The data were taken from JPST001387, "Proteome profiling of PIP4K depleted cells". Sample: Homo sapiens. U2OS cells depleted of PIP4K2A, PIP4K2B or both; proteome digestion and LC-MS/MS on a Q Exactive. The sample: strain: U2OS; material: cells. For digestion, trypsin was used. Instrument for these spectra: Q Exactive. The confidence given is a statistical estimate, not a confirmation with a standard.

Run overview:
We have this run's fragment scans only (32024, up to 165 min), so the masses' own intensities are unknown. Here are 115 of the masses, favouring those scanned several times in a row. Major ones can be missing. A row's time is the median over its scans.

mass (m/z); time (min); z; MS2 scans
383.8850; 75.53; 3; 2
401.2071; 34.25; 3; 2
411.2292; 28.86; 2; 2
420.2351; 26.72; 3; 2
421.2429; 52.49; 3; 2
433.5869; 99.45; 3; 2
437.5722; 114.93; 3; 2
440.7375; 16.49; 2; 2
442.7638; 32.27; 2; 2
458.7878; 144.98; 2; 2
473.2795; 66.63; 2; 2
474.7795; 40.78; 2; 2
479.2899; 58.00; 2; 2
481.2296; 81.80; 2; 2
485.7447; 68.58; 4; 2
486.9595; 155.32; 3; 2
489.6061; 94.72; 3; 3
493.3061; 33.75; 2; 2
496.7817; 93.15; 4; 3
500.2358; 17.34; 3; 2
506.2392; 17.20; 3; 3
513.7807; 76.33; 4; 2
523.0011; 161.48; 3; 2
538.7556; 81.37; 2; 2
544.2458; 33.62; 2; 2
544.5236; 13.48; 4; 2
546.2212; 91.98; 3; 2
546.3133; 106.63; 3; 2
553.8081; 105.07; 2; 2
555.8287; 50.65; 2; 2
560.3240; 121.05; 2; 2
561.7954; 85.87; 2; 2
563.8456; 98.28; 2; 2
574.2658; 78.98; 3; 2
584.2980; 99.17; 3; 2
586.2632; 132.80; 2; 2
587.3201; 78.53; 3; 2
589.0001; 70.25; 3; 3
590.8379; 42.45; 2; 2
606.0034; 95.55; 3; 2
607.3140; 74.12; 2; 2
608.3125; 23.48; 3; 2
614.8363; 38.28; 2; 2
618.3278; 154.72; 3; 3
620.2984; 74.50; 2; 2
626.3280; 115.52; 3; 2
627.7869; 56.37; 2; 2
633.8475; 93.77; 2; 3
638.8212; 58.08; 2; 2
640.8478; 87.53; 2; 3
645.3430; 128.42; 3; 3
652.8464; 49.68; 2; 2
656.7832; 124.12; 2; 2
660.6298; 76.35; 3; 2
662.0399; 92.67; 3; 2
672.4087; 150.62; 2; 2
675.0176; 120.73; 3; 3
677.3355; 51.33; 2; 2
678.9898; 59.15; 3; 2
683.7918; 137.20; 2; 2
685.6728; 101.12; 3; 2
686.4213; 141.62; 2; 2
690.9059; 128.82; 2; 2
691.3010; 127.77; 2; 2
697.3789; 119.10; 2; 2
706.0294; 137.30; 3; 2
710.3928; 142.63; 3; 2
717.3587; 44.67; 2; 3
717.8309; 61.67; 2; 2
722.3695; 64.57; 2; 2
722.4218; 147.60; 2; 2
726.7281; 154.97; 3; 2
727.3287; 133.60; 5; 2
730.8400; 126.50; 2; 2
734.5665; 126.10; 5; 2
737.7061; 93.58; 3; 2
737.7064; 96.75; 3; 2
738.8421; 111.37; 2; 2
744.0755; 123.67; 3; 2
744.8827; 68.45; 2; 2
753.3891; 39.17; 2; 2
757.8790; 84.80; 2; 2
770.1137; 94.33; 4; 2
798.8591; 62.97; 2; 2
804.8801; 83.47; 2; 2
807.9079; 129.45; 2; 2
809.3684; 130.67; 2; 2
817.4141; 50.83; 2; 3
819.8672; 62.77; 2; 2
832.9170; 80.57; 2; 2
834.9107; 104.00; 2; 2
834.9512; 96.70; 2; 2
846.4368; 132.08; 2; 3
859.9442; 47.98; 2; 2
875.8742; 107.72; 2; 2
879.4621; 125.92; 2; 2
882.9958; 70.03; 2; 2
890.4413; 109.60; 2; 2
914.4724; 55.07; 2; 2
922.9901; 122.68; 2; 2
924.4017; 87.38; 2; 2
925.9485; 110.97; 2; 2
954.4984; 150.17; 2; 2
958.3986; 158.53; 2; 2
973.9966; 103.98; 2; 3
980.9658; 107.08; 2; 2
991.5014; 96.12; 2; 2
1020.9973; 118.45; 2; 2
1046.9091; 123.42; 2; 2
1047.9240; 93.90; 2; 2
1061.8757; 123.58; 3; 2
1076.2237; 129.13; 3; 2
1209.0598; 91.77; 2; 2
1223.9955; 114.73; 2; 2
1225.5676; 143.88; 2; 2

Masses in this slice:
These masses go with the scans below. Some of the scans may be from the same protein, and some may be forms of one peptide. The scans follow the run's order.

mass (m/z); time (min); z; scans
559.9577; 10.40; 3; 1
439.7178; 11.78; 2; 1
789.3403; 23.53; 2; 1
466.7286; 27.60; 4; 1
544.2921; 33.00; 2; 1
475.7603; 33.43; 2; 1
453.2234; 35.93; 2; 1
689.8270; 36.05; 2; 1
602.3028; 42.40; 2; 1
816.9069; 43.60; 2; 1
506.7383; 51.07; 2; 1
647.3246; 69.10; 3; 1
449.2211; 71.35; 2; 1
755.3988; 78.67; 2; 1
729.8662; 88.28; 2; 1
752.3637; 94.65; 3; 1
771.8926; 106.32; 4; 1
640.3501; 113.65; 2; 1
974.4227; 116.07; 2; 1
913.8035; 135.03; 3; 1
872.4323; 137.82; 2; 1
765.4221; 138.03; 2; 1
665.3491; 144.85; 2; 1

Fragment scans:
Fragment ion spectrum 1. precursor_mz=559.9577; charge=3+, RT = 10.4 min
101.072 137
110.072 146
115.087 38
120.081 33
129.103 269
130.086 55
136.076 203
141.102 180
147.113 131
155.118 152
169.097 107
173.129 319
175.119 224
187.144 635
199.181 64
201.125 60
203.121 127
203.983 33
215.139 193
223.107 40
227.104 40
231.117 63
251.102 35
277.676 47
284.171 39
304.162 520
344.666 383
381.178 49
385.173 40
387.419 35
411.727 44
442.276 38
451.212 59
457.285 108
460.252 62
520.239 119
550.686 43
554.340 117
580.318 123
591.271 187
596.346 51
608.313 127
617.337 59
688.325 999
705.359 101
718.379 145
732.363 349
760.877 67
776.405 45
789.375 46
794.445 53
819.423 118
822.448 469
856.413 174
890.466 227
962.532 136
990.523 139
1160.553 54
Best hit: TLARPGPEPAPATDER [confident, 99%]
Assignments: PA-CO internal (141.102) | PA internal (169.097) | y1 (175.119) | a2 (187.144) | b2 (215.139) | PE internal (227.104) | y2 (304.162) | y6²⁺ (344.666) | PGPE internal (381.178) | PATD internal (385.173) | b8²⁺ (411.727) | b4 (442.276) | b9²⁺ (460.252) | y4 (520.239) | y5 (591.271) | b6 (596.346) | y6 (688.325) | y14²⁺ (732.363) | a8 (794.445) | b8 (822.448) | y8 (856.413) | b10 (990.523)

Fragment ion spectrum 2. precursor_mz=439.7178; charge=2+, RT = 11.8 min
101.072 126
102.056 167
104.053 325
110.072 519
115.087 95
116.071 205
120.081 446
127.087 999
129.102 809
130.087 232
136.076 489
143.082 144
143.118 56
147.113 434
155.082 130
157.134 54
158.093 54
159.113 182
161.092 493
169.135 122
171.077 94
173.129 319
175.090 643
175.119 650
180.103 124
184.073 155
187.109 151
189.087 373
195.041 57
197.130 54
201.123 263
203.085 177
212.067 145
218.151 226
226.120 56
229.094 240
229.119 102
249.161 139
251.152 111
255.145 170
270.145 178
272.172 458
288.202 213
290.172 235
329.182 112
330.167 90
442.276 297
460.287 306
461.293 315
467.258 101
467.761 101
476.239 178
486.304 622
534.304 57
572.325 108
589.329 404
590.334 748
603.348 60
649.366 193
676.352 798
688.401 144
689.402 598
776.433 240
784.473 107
Best hit: AMSLEEAK [confident, 99%]
Assignments: immonium E (102.056) | immonium M (104.053) | y1-H2O (129.102) | y1-NH3 (130.087) | y1 (147.113) | a2 (175.090) | y2-NH3 (201.123) | b2 (203.085) | y2 (218.151) | y3-H2O (329.182) | y3-NH3 (330.167) | y4 (476.239) | y5 (589.329) | y6 (676.352)

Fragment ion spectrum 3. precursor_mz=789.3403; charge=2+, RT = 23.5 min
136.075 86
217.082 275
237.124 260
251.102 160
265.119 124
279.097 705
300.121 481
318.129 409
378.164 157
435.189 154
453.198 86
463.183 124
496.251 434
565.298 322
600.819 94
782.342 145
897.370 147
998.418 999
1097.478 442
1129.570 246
Best hit: TDTYVTDNGDGTYR [confident, 99%]
Assignments: immonium Y (136.075) | b2 (217.082) | TY-CO internal (237.124) | TY internal (265.119) | b3-H2O (300.121) | b3 (318.129) | b4-H2O (463.183) | y4 (496.251) | y7 (782.342) | y8 (897.370) | y9 (998.418) | y10 (1097.478)

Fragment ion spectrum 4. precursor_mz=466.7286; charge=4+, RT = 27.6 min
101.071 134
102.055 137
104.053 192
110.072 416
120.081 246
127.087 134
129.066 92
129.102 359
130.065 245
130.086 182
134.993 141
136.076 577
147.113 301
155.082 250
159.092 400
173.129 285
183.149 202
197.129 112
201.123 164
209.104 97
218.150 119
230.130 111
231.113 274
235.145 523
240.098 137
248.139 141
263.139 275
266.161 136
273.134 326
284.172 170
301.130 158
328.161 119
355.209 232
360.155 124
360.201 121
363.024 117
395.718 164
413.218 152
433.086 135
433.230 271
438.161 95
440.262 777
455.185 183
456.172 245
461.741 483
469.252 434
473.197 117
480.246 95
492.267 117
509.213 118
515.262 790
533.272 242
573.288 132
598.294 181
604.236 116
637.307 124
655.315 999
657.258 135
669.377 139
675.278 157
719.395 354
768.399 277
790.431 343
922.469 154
Best hit: QQTDMAVNWAGGLHHAK [confident, 99%]
Assignments: a1 (101.071) | immonium M (104.053) | immonium H (110.072) | y1-H2O (129.102) | y1-NH3 (130.086) | y1 (147.113) | immonium W (159.092) | y2-NH3 (201.123) | y2 (218.150) | b2-NH3 (240.098) | y3 (355.209) | y7²⁺ (360.201) | y8²⁺ (395.718) | b4-H2O (455.185) | b4-NH3 (456.172) | b4 (473.197) | y9-NH3²⁺ (480.246) | y4 (492.267) | b5 (604.236) | b6-H2O (657.258) | b6 (675.278) | y7 (719.395) | y8 (790.431)

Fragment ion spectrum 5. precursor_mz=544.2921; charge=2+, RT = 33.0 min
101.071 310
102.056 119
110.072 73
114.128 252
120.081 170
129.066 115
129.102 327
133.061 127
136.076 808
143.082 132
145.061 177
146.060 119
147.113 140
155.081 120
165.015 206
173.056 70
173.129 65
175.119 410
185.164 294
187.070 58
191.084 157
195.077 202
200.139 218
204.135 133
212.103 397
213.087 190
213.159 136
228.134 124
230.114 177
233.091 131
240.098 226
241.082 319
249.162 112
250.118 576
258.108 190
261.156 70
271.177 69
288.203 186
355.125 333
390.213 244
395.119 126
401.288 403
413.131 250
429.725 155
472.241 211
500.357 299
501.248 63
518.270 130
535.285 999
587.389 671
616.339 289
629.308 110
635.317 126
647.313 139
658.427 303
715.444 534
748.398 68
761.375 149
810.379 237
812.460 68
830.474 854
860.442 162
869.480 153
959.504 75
Best hit: QETLNQINK [fairly confident, 85%]; none of these [doubtful, 15%]
Assignments: a1 (101.071) | immonium E (102.056) | y1-H2O (129.102) | y1 (147.113) | a2 (230.114) | b2-H2O (240.098) | b2-NH3 (241.082) | b2 (258.108) | y2 (261.156) | b4 (472.241) | parent-H2O²⁺ (535.285) | y5 (616.339) | y7-H2O (812.460) | y7 (830.474)

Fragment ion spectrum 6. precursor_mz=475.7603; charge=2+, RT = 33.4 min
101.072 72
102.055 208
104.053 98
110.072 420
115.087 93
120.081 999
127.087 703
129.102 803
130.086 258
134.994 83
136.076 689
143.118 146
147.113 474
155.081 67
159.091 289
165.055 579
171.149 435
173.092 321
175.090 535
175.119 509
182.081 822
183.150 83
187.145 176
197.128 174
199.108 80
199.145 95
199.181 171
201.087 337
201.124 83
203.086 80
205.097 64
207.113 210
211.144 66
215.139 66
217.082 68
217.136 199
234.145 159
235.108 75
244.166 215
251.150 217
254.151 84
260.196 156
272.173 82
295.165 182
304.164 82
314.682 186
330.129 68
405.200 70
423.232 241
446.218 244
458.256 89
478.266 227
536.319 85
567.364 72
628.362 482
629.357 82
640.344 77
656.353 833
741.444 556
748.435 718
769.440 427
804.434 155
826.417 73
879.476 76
Best hit: AMSRPILY [confident, 98%]
Assignments: immonium M (104.053) | immonium Y (136.076) | a2 (175.090) | y1 (182.081) | b2 (203.086) | y2 (295.165) | b4 (446.218) | a6 (628.362) | b6 (656.353) | a7 (741.444) | y6 (748.435) | b7 (769.440) | y7 (879.476)

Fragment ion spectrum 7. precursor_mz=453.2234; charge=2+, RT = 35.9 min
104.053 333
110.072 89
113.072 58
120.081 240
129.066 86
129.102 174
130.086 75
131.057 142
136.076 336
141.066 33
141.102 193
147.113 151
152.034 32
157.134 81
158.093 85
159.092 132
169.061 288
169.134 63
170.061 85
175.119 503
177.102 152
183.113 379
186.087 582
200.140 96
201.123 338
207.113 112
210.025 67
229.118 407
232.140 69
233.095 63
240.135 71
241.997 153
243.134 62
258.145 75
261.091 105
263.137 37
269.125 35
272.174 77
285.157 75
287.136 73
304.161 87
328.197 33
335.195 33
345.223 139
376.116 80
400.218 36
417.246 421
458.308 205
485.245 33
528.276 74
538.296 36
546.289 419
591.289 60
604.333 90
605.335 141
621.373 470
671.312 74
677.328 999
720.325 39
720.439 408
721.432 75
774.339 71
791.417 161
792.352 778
Best hit: LDMEIER [confident, 99%]
Assignments: immonium M (104.053) | y1-NH3 (158.093) | y1 (175.119) | a2 (201.123) | b2 (229.118) | ME-CO internal (233.095) | EI internal (243.134) | ME internal (261.091) | y2-NH3 (287.136) | y2 (304.161) | DME internal (376.116) | y3-NH3 (400.218) | y3 (417.246) | y4-H2O (528.276) | y4 (546.289) | y5 (677.328) | y6-H2O (774.339) | y6 (792.352)
Probably mixed in: GQVYILGR (2+, m/z 453.26): b2 (186.087) | y2 (232.140) | b3 (285.157) | y3 (345.223) | y4 (458.308) | y5 (621.373) | y6 (720.439)

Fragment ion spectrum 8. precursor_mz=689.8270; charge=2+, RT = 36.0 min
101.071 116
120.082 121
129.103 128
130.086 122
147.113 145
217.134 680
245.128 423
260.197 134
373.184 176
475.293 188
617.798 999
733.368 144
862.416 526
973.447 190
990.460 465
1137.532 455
Best hit: GSPFQEEEGSALK [confident, 99%]
Assignments: immonium Q (101.071) | immonium F (120.082) | y1-H2O (129.103) | y1-NH3 (130.086) | y1 (147.113) | PF-CO internal (217.134) | PF internal (245.128) | y2 (260.197) | PFQ internal (373.184) | y5 (475.293) | y11²⁺ (617.798) | y7 (733.368) | y8 (862.416) | y9-NH3 (973.447) | y9 (990.460) | y10 (1137.532)

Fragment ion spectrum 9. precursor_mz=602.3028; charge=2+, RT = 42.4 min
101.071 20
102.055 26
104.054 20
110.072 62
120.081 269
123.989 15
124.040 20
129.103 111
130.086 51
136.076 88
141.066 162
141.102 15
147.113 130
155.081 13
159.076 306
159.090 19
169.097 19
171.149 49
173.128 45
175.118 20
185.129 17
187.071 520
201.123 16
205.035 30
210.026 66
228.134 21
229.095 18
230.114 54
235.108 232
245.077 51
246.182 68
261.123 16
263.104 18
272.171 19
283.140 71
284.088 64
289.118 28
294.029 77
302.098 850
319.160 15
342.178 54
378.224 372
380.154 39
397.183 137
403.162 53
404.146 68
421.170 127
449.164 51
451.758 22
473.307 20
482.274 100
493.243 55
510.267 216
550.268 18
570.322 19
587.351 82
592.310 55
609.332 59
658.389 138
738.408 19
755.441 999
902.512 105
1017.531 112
Best hit: GEDFPANNIVK [confident, 99%]
Assignments: immonium E (102.055) | immonium F (120.081) | y1-H2O (129.103) | y1-NH3 (130.086) | PA-CO internal (141.102) | y1 (147.113) | a2 (159.076) | PA internal (169.097) | b2 (187.071) | NI internal (228.134) | NN internal (229.095) | DF-CO internal (235.108) | ED internal (245.077) | y2 (246.182) | DF internal (263.104) | PAN internal (283.140) | b3-H2O (284.088) | b3 (302.098) | NNI internal (342.178) | y7²⁺ (378.224) | PANN internal (397.183) | a4 (421.170) | b4 (449.164) | y8²⁺ (451.758) | y4 (473.307) | PANNI internal (510.267) | y5-NH3 (570.322) | y5 (587.351) | PANNIV internal (609.332) | y6 (658.389) | y7-NH3 (738.408) | y7 (755.441) | y8 (902.512) | y9 (1017.531)

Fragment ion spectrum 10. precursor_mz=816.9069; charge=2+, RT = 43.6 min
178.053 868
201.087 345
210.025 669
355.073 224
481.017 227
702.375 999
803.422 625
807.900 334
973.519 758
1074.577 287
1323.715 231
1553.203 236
Best hit: QTAEETGLTPLETSR [fairly confident, 90%]
Assignments: AE internal (201.087) | y6 (702.375) | y7 (803.422) | parent-H2O²⁺ (807.900) | y9 (973.519) | y10 (1074.577)

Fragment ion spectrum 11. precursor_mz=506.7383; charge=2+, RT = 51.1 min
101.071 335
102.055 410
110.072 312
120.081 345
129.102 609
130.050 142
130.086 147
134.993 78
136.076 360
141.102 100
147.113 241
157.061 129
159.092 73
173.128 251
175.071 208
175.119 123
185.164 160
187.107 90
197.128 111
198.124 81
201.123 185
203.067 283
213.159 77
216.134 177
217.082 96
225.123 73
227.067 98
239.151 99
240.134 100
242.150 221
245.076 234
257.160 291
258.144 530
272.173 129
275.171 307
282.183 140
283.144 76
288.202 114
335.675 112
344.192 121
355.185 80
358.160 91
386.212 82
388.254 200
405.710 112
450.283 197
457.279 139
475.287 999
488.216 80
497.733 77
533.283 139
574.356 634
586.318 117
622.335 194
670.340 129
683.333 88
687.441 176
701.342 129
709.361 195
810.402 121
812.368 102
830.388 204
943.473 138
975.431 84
Best hit: SDTSGDFRK [confident, 99%]
Assignments: immonium F (120.081) | y1-H2O (129.102) | y1-NH3 (130.086) | y1 (147.113) | a2 (175.071) | b2 (203.067) | y6²⁺ (355.185) | y7²⁺ (405.710) | y3 (450.283) | parent-H2O²⁺ (497.733) | y5 (622.335) | y6 (709.361) | y7 (810.402)

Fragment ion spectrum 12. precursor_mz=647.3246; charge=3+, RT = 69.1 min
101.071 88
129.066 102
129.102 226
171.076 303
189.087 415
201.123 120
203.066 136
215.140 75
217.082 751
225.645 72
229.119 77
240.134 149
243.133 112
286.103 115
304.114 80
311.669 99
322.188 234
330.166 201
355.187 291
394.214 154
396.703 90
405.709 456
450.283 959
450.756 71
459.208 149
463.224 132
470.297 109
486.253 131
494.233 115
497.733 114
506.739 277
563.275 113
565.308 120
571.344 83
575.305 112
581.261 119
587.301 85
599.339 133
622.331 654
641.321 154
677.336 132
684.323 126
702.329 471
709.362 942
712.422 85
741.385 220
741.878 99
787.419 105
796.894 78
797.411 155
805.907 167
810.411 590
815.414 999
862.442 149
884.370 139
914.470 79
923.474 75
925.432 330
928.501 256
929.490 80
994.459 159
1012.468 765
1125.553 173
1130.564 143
Against scan 11, this peptide measures about 927.49 Da heavier. Shared peaks include scan 11's y3, y5, y6, y6²⁺, y7 and y7²⁺. Shifted by that mass: that scan's b2 to 1130.564 (b10 here).
Best hit: TDLEKDIISDTSGDFRK [confident, 99%]
Assignments: y1-H2O (129.102) | a2 (189.087) | IS internal (201.123) | SD internal (203.066) | LE-CO internal (215.140) | b2 (217.082) | y3²⁺ (225.645) | DL internal (229.119) | LE internal (243.133) | SDT-H2O internal (286.103) | SDT internal (304.114) | y5²⁺ (311.669) | b3 (330.166) | y6²⁺ (355.187) | y7-H2O²⁺ (396.703) | y7²⁺ (405.709) | y3 (450.283) | b4 (459.208) | y8²⁺ (463.224) | KDII internal (470.297) | DLEK internal (486.253) | y9-H2O²⁺ (497.733) | y9²⁺ (506.739) | y10²⁺ (563.275) | y4 (565.308) | b5 (587.301) | y5 (622.331) | parent-H2O³⁺ (641.321) | y12²⁺ (677.336) | b6-H2O (684.323) | b6 (702.329) | y6 (709.362) | y13²⁺ (741.385) | a7 (787.419) | y14-H2O²⁺ (796.894) | b7-H2O (797.411) | y14²⁺ (805.907) | y7 (810.411) | b7 (815.414) | y15²⁺ (862.442) | y8 (925.432) | b8 (928.501) | y9-H2O (994.459) | y9 (1012.468) | y10 (1125.553) | b10 (1130.564)

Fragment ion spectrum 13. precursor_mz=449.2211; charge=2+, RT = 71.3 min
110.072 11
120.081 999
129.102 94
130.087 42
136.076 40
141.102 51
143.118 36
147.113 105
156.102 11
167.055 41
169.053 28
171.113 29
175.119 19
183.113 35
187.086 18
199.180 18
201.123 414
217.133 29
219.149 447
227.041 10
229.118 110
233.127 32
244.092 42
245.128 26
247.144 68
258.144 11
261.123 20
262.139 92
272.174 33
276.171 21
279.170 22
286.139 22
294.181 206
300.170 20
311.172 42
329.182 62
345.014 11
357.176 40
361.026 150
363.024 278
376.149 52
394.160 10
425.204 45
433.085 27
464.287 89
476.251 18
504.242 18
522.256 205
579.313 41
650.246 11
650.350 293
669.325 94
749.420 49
Best hit: DLFPYDK [confident, 99%]
Assignments: immonium F (120.081) | y1-H2O (129.102) | y1-NH3 (130.087) | immonium Y (136.076) | y1 (147.113) | a2 (201.123) | FP-CO internal (217.133) | b2 (229.118) | PY-CO internal (233.127) | FP internal (245.128) | PY internal (261.123) | y2 (262.139) | PYD internal (376.149) | y3 (425.204) | y4-H2O (504.242) | y4 (522.256) | y5 (669.325)
Probably mixed in: FVADGIFK (2+, m/z 448.75): b2 (247.144) | y2 (294.181) | y4 (464.287) | y5 (579.313) | y6 (650.350) | y7 (749.420)

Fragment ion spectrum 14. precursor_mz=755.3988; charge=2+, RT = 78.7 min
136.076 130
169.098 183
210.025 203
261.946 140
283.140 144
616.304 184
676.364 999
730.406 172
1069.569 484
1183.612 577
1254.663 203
Best hit: ASPAGGPLEDVVIER [fairly confident, 90%]
Assignments: PA internal (169.098) | PAGG internal (283.140) | y13²⁺ (676.364) | y6 (730.406) | y9 (1069.569) | y11 (1183.612) | y12 (1254.663)

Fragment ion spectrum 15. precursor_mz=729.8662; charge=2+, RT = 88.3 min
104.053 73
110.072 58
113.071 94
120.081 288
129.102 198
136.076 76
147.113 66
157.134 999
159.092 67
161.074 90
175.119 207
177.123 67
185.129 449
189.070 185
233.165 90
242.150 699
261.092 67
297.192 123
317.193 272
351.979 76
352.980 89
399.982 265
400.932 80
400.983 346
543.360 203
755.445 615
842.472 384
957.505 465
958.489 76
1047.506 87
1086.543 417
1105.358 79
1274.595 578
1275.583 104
Best hit: AIGMEDSPDLLAAR [confident, 99%]
Assignments: immonium M (104.053) | a2 (157.134) | GM-CO internal (161.074) | y1 (175.119) | b2 (185.129) | GM internal (189.070) | b3 (242.150) | ME internal (261.092) | y3 (317.193) | y5 (543.360) | y7 (755.445) | y8 (842.472) | y9 (957.505) | y10 (1086.543) | y12 (1274.595)

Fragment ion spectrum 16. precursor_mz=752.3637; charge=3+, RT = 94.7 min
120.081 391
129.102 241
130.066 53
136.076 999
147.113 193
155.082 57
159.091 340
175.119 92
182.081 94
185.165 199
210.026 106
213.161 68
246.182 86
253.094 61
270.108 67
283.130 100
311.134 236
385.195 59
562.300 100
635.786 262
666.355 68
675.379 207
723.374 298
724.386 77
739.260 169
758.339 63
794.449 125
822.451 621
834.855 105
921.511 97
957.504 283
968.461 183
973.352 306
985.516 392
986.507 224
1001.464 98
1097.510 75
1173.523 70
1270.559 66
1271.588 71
Best hit: RYELLFYPGDGSVEMHDVK [confident, 99%]
Assignments: immonium F (120.081) | y1-H2O (129.102) | immonium Y (136.076) | y1 (147.113) | PG internal (155.082) | y2 (246.182) | HD internal (253.094) | PGD internal (270.108) | b4 (562.300) | y12²⁺ (635.786) | b5 (675.379) | y6 (758.339) | b6 (822.451) | y17²⁺ (968.461) | b7 (985.516) | y9 (1001.464) | y11 (1173.523) | y12 (1270.559)

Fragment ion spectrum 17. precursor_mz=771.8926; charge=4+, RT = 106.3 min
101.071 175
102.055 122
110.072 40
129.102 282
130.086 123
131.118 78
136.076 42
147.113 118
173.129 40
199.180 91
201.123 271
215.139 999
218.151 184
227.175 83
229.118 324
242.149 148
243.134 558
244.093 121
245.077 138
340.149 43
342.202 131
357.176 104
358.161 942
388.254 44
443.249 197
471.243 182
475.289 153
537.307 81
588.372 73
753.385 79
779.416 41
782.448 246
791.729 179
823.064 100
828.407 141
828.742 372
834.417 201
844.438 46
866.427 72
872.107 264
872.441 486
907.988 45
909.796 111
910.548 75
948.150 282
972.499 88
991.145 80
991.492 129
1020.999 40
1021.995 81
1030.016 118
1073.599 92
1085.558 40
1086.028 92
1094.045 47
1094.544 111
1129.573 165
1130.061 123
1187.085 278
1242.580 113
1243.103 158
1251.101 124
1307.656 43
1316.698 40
Best hit: LEDLLQDAQDEKEQLNEYKGHLSGLAK [confident, 99%]
Assignments: immonium Q (101.071) | immonium E (102.055) | immonium H (110.072) | y1-H2O (129.102) | y1-NH3 (130.086) | immonium Y (136.076) | y1 (147.113) | LL-CO internal (199.180) | y2-NH3 (201.123) | a2 (215.139) | y2 (218.151) | LL internal (227.175) | DL internal (229.118) | LQ internal (242.149) | b2 (243.134) | QD internal (244.093) | ED internal (245.077) | b3-H2O (340.149) | DLL internal (342.202) | LQD internal (357.176) | b3 (358.161) | y4 (388.254) | a4 (443.249) | b4 (471.243) | y5 (475.289) | y10²⁺ (537.307) | y6 (588.372) | y20³⁺ (753.385) | y14²⁺ (779.416) | y8 (782.448) | y21³⁺ (791.729) | b14²⁺ (828.407) | y22³⁺ (834.417) | y23³⁺ (872.107) | y23³⁺+i (872.441) | y16²⁺ (907.988) | y24³⁺ (909.796) | y9 (910.548) | y25³⁺ (948.150) | y17²⁺ (972.499) | y26³⁺ (991.145) | y18²⁺ (1030.016) | y10 (1073.599) | y19-NH3²⁺ (1085.558) | y19²⁺ (1094.045) | y19²⁺+i (1094.544) | y20²⁺ (1129.573) | y21²⁺ (1187.085) | y22-NH3²⁺ (1242.580) | y22²⁺ (1251.101) | y23²⁺ (1307.656) | y12 (1316.698)

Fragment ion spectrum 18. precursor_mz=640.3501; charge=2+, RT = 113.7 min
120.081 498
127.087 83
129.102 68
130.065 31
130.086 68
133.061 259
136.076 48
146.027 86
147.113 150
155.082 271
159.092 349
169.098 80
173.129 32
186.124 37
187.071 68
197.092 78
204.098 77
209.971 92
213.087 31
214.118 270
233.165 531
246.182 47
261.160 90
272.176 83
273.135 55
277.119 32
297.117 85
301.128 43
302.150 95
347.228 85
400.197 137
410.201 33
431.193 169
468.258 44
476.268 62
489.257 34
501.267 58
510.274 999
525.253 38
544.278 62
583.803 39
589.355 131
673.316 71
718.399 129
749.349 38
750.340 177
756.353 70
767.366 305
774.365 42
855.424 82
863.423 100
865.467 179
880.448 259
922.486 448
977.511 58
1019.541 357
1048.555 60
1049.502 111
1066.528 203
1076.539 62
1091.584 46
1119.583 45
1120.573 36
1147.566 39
Best hit: LFPGFEIETVK [confident, 99%]
Assignments: immonium F (120.081) | PG-CO internal (127.087) | y1-H2O (129.102) | y1-NH3 (130.086) | y1 (147.113) | PG internal (155.082) | a2 (233.165) | y2 (246.182) | b2 (261.160) | FE internal (277.119) | FPG internal (302.150) | y3 (347.228) | PGFE internal (431.193) | y4 (476.268) | y9-H2O²⁺ (501.267) | y9²⁺ (510.274) | PGFEI internal (544.278) | y10²⁺ (583.803) | y5 (589.355) | PGFEIE internal (673.316) | y6 (718.399) | y7 (865.467) | y8 (922.486) | y9 (1019.541)

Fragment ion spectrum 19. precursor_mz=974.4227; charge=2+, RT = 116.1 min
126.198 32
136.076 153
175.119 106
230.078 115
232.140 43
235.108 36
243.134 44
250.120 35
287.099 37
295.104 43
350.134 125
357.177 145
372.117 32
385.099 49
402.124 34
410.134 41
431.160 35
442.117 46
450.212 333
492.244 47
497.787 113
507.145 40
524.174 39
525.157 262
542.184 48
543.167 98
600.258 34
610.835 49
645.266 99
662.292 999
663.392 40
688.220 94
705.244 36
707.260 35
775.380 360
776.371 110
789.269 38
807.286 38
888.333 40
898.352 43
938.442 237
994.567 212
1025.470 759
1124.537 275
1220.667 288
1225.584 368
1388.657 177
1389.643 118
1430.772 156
Best hit: DNGDGTYTVSYLPDMSGR [confident, 99%]
Assignments: immonium Y (136.076) | y1 (175.119) | b2 (230.078) | y2 (232.140) | b3 (287.099) | b4-NH3 (385.099) | b4 (402.124) | PDMS internal (431.160) | b5-NH3 (442.117) | y4 (450.212) | b6-H2O (542.184) | b6-NH3 (543.167) | y6-NH3 (645.266) | y6 (662.292) | b7-H2O (705.244) | y7 (775.380) | b8-NH3 (807.286) | y8 (938.442) | y9 (1025.470) | y10 (1124.537) | y11 (1225.584) | y12 (1388.657)

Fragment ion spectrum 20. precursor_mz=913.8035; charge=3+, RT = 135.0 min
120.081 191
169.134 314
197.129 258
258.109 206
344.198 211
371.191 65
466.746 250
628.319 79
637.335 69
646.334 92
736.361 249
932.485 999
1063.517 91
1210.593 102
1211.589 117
Best hit: AGELWLPHGTVATPVFMPVGTQATMK [tentative, 60%]; none of these [tentative, 40%]
Assignments: immonium F (120.081) | PV-CO internal (169.134) | PV internal (197.129) | b3 (258.109) | PVF internal (344.198) | b4 (371.191) | y9²⁺ (466.746) | y12-H2O²⁺ (646.334) | y7 (736.361) | y9 (932.485) | y10 (1063.517) | y11 (1210.593) | y11+i (1211.589)

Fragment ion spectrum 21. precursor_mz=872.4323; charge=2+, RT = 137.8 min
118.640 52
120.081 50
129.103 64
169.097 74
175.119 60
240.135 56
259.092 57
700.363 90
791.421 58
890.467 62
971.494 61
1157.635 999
Best hit: GDEEGVPAVVIDMSGLR [fairly confident, 90%]
Assignments: PA internal (169.097) | y1 (175.119) | EE internal (259.092) | y7 (791.421) | y8 (890.467) | y11 (1157.635)

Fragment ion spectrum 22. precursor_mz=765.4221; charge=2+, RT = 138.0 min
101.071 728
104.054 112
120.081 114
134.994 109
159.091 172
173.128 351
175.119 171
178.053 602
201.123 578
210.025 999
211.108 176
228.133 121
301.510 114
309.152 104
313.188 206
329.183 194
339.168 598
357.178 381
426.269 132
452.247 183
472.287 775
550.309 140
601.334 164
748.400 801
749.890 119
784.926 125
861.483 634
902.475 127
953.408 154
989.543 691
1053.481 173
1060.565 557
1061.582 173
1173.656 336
Best hit: EVQLAQIFEPLSR [confident, 99%]
Assignments: immonium Q (101.071) | immonium F (120.081) | y1 (175.119) | a2 (201.123) | b2-H2O (211.108) | VQ internal (228.133) | QLA internal (313.188) | a3 (329.183) | b3-H2O (339.168) | b3 (357.178) | LAQI internal (426.269) | b4-H2O (452.247) | y4 (472.287) | y5 (601.334) | y6 (748.400) | y7 (861.483) | y8 (989.543) | y10 (1173.656)

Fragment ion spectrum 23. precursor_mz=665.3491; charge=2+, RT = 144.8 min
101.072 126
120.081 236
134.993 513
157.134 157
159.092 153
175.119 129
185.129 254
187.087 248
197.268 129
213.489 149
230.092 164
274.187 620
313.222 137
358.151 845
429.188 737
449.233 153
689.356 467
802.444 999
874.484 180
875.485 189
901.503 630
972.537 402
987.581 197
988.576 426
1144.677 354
Best hit: [Carbamyl]-WQAVLAQTDVR [fairly confident, 90%]
Assignments: immonium Q (101.072) | LA-CO internal (157.134) | immonium W (159.092) | y1 (175.119) | LA internal (185.129) | b1 (230.092) | y2 (274.187) | b2 (358.151) | b3 (429.188) | y6 (689.356) | y7 (802.444) | y8 (901.503) | y9 (972.537)

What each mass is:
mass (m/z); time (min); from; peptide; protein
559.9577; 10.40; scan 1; TLARPGPEPAPATDER; PLEC
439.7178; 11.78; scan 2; AMSLEEAK; UTP14A (or a close relative)
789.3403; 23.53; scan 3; TDTYVTDNGDGTYR; FLNC
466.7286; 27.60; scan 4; QQTDMAVNWAGGLHHAK; HDAC2
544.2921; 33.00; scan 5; QETLNQINK; SSR1
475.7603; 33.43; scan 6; AMSRPILY; DYNC1H1
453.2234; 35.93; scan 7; LDMEIER; DYNC1H1
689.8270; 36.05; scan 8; GSPFQEEEGSALK; NES
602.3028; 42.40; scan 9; GEDFPANNIVK; SSR1
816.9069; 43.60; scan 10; QTAEETGLTPLETSR; CDC16
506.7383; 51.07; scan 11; SDTSGDFRK; ANXA2 (or a close relative)
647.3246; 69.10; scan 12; TDLEKDIISDTSGDFRK; ANXA2 (or a close relative)
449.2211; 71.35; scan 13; DLFPYDK; HDGFL2
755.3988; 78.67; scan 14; ASPAGGPLEDVVIER; FKBP10
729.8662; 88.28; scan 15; AIGMEDSPDLLAAR; ASNS
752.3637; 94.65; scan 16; RYELLFYPGDGSVEMHDVK; NME7
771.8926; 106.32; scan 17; LEDLLQDAQDEKEQLNEYKGHLSGLAK; PLEC
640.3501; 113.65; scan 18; LFPGFEIETVK; ASNS
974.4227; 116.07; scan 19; DNGDGTYTVSYLPDMSGR; FLNC
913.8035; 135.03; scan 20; AGELWLPHGTVATPVFMPVGTQATMK (uncertain); QTRT1, if the peptide is right
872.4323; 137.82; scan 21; GDEEGVPAVVIDMSGLR; LCP1
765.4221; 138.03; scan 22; EVQLAQIFEPLSR; PDS5A
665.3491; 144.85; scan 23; [Carbamyl]-WQAVLAQTDVR; PLEC

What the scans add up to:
- Scans 1, 17 and 23: 3 peptides of Plectin (PLEC, Q15149). These scans cover residues 162-177, 897-923 and 1325-1335 of its 4684 residues.
- Scans 3 and 19: 2 peptides of Filamin-C (FLNC, Q14315). These scans cover residues 1300-1313 and 1592-1609 of its 2725 residues.
- Scans 5 and 9: 2 peptides of Translocon-associated protein subunit alpha (SSR1, P43307). These scans cover residues 92-102 and 258-266 of its 286 residues.
- Scans 6 and 7: 2 peptides of Cytoplasmic dynein 1 heavy chain 1 (DYNC1H1, Q14204). These scans cover residues 903-909 and 2866-2873 of its 4646 residues.
- Scans 11 and 12: 2 peptides of Annexin A2 (ANXA2, P07355). These scans cover residues 153-169 of its 339 residues. Each could also come from a close relative.
- Scans 15 and 18: 2 peptides of Asparagine synthetase [glutamine-hydrolyzing] (ASNS, P08243). These scans cover residues 222-232 and 287-300 of its 561 residues.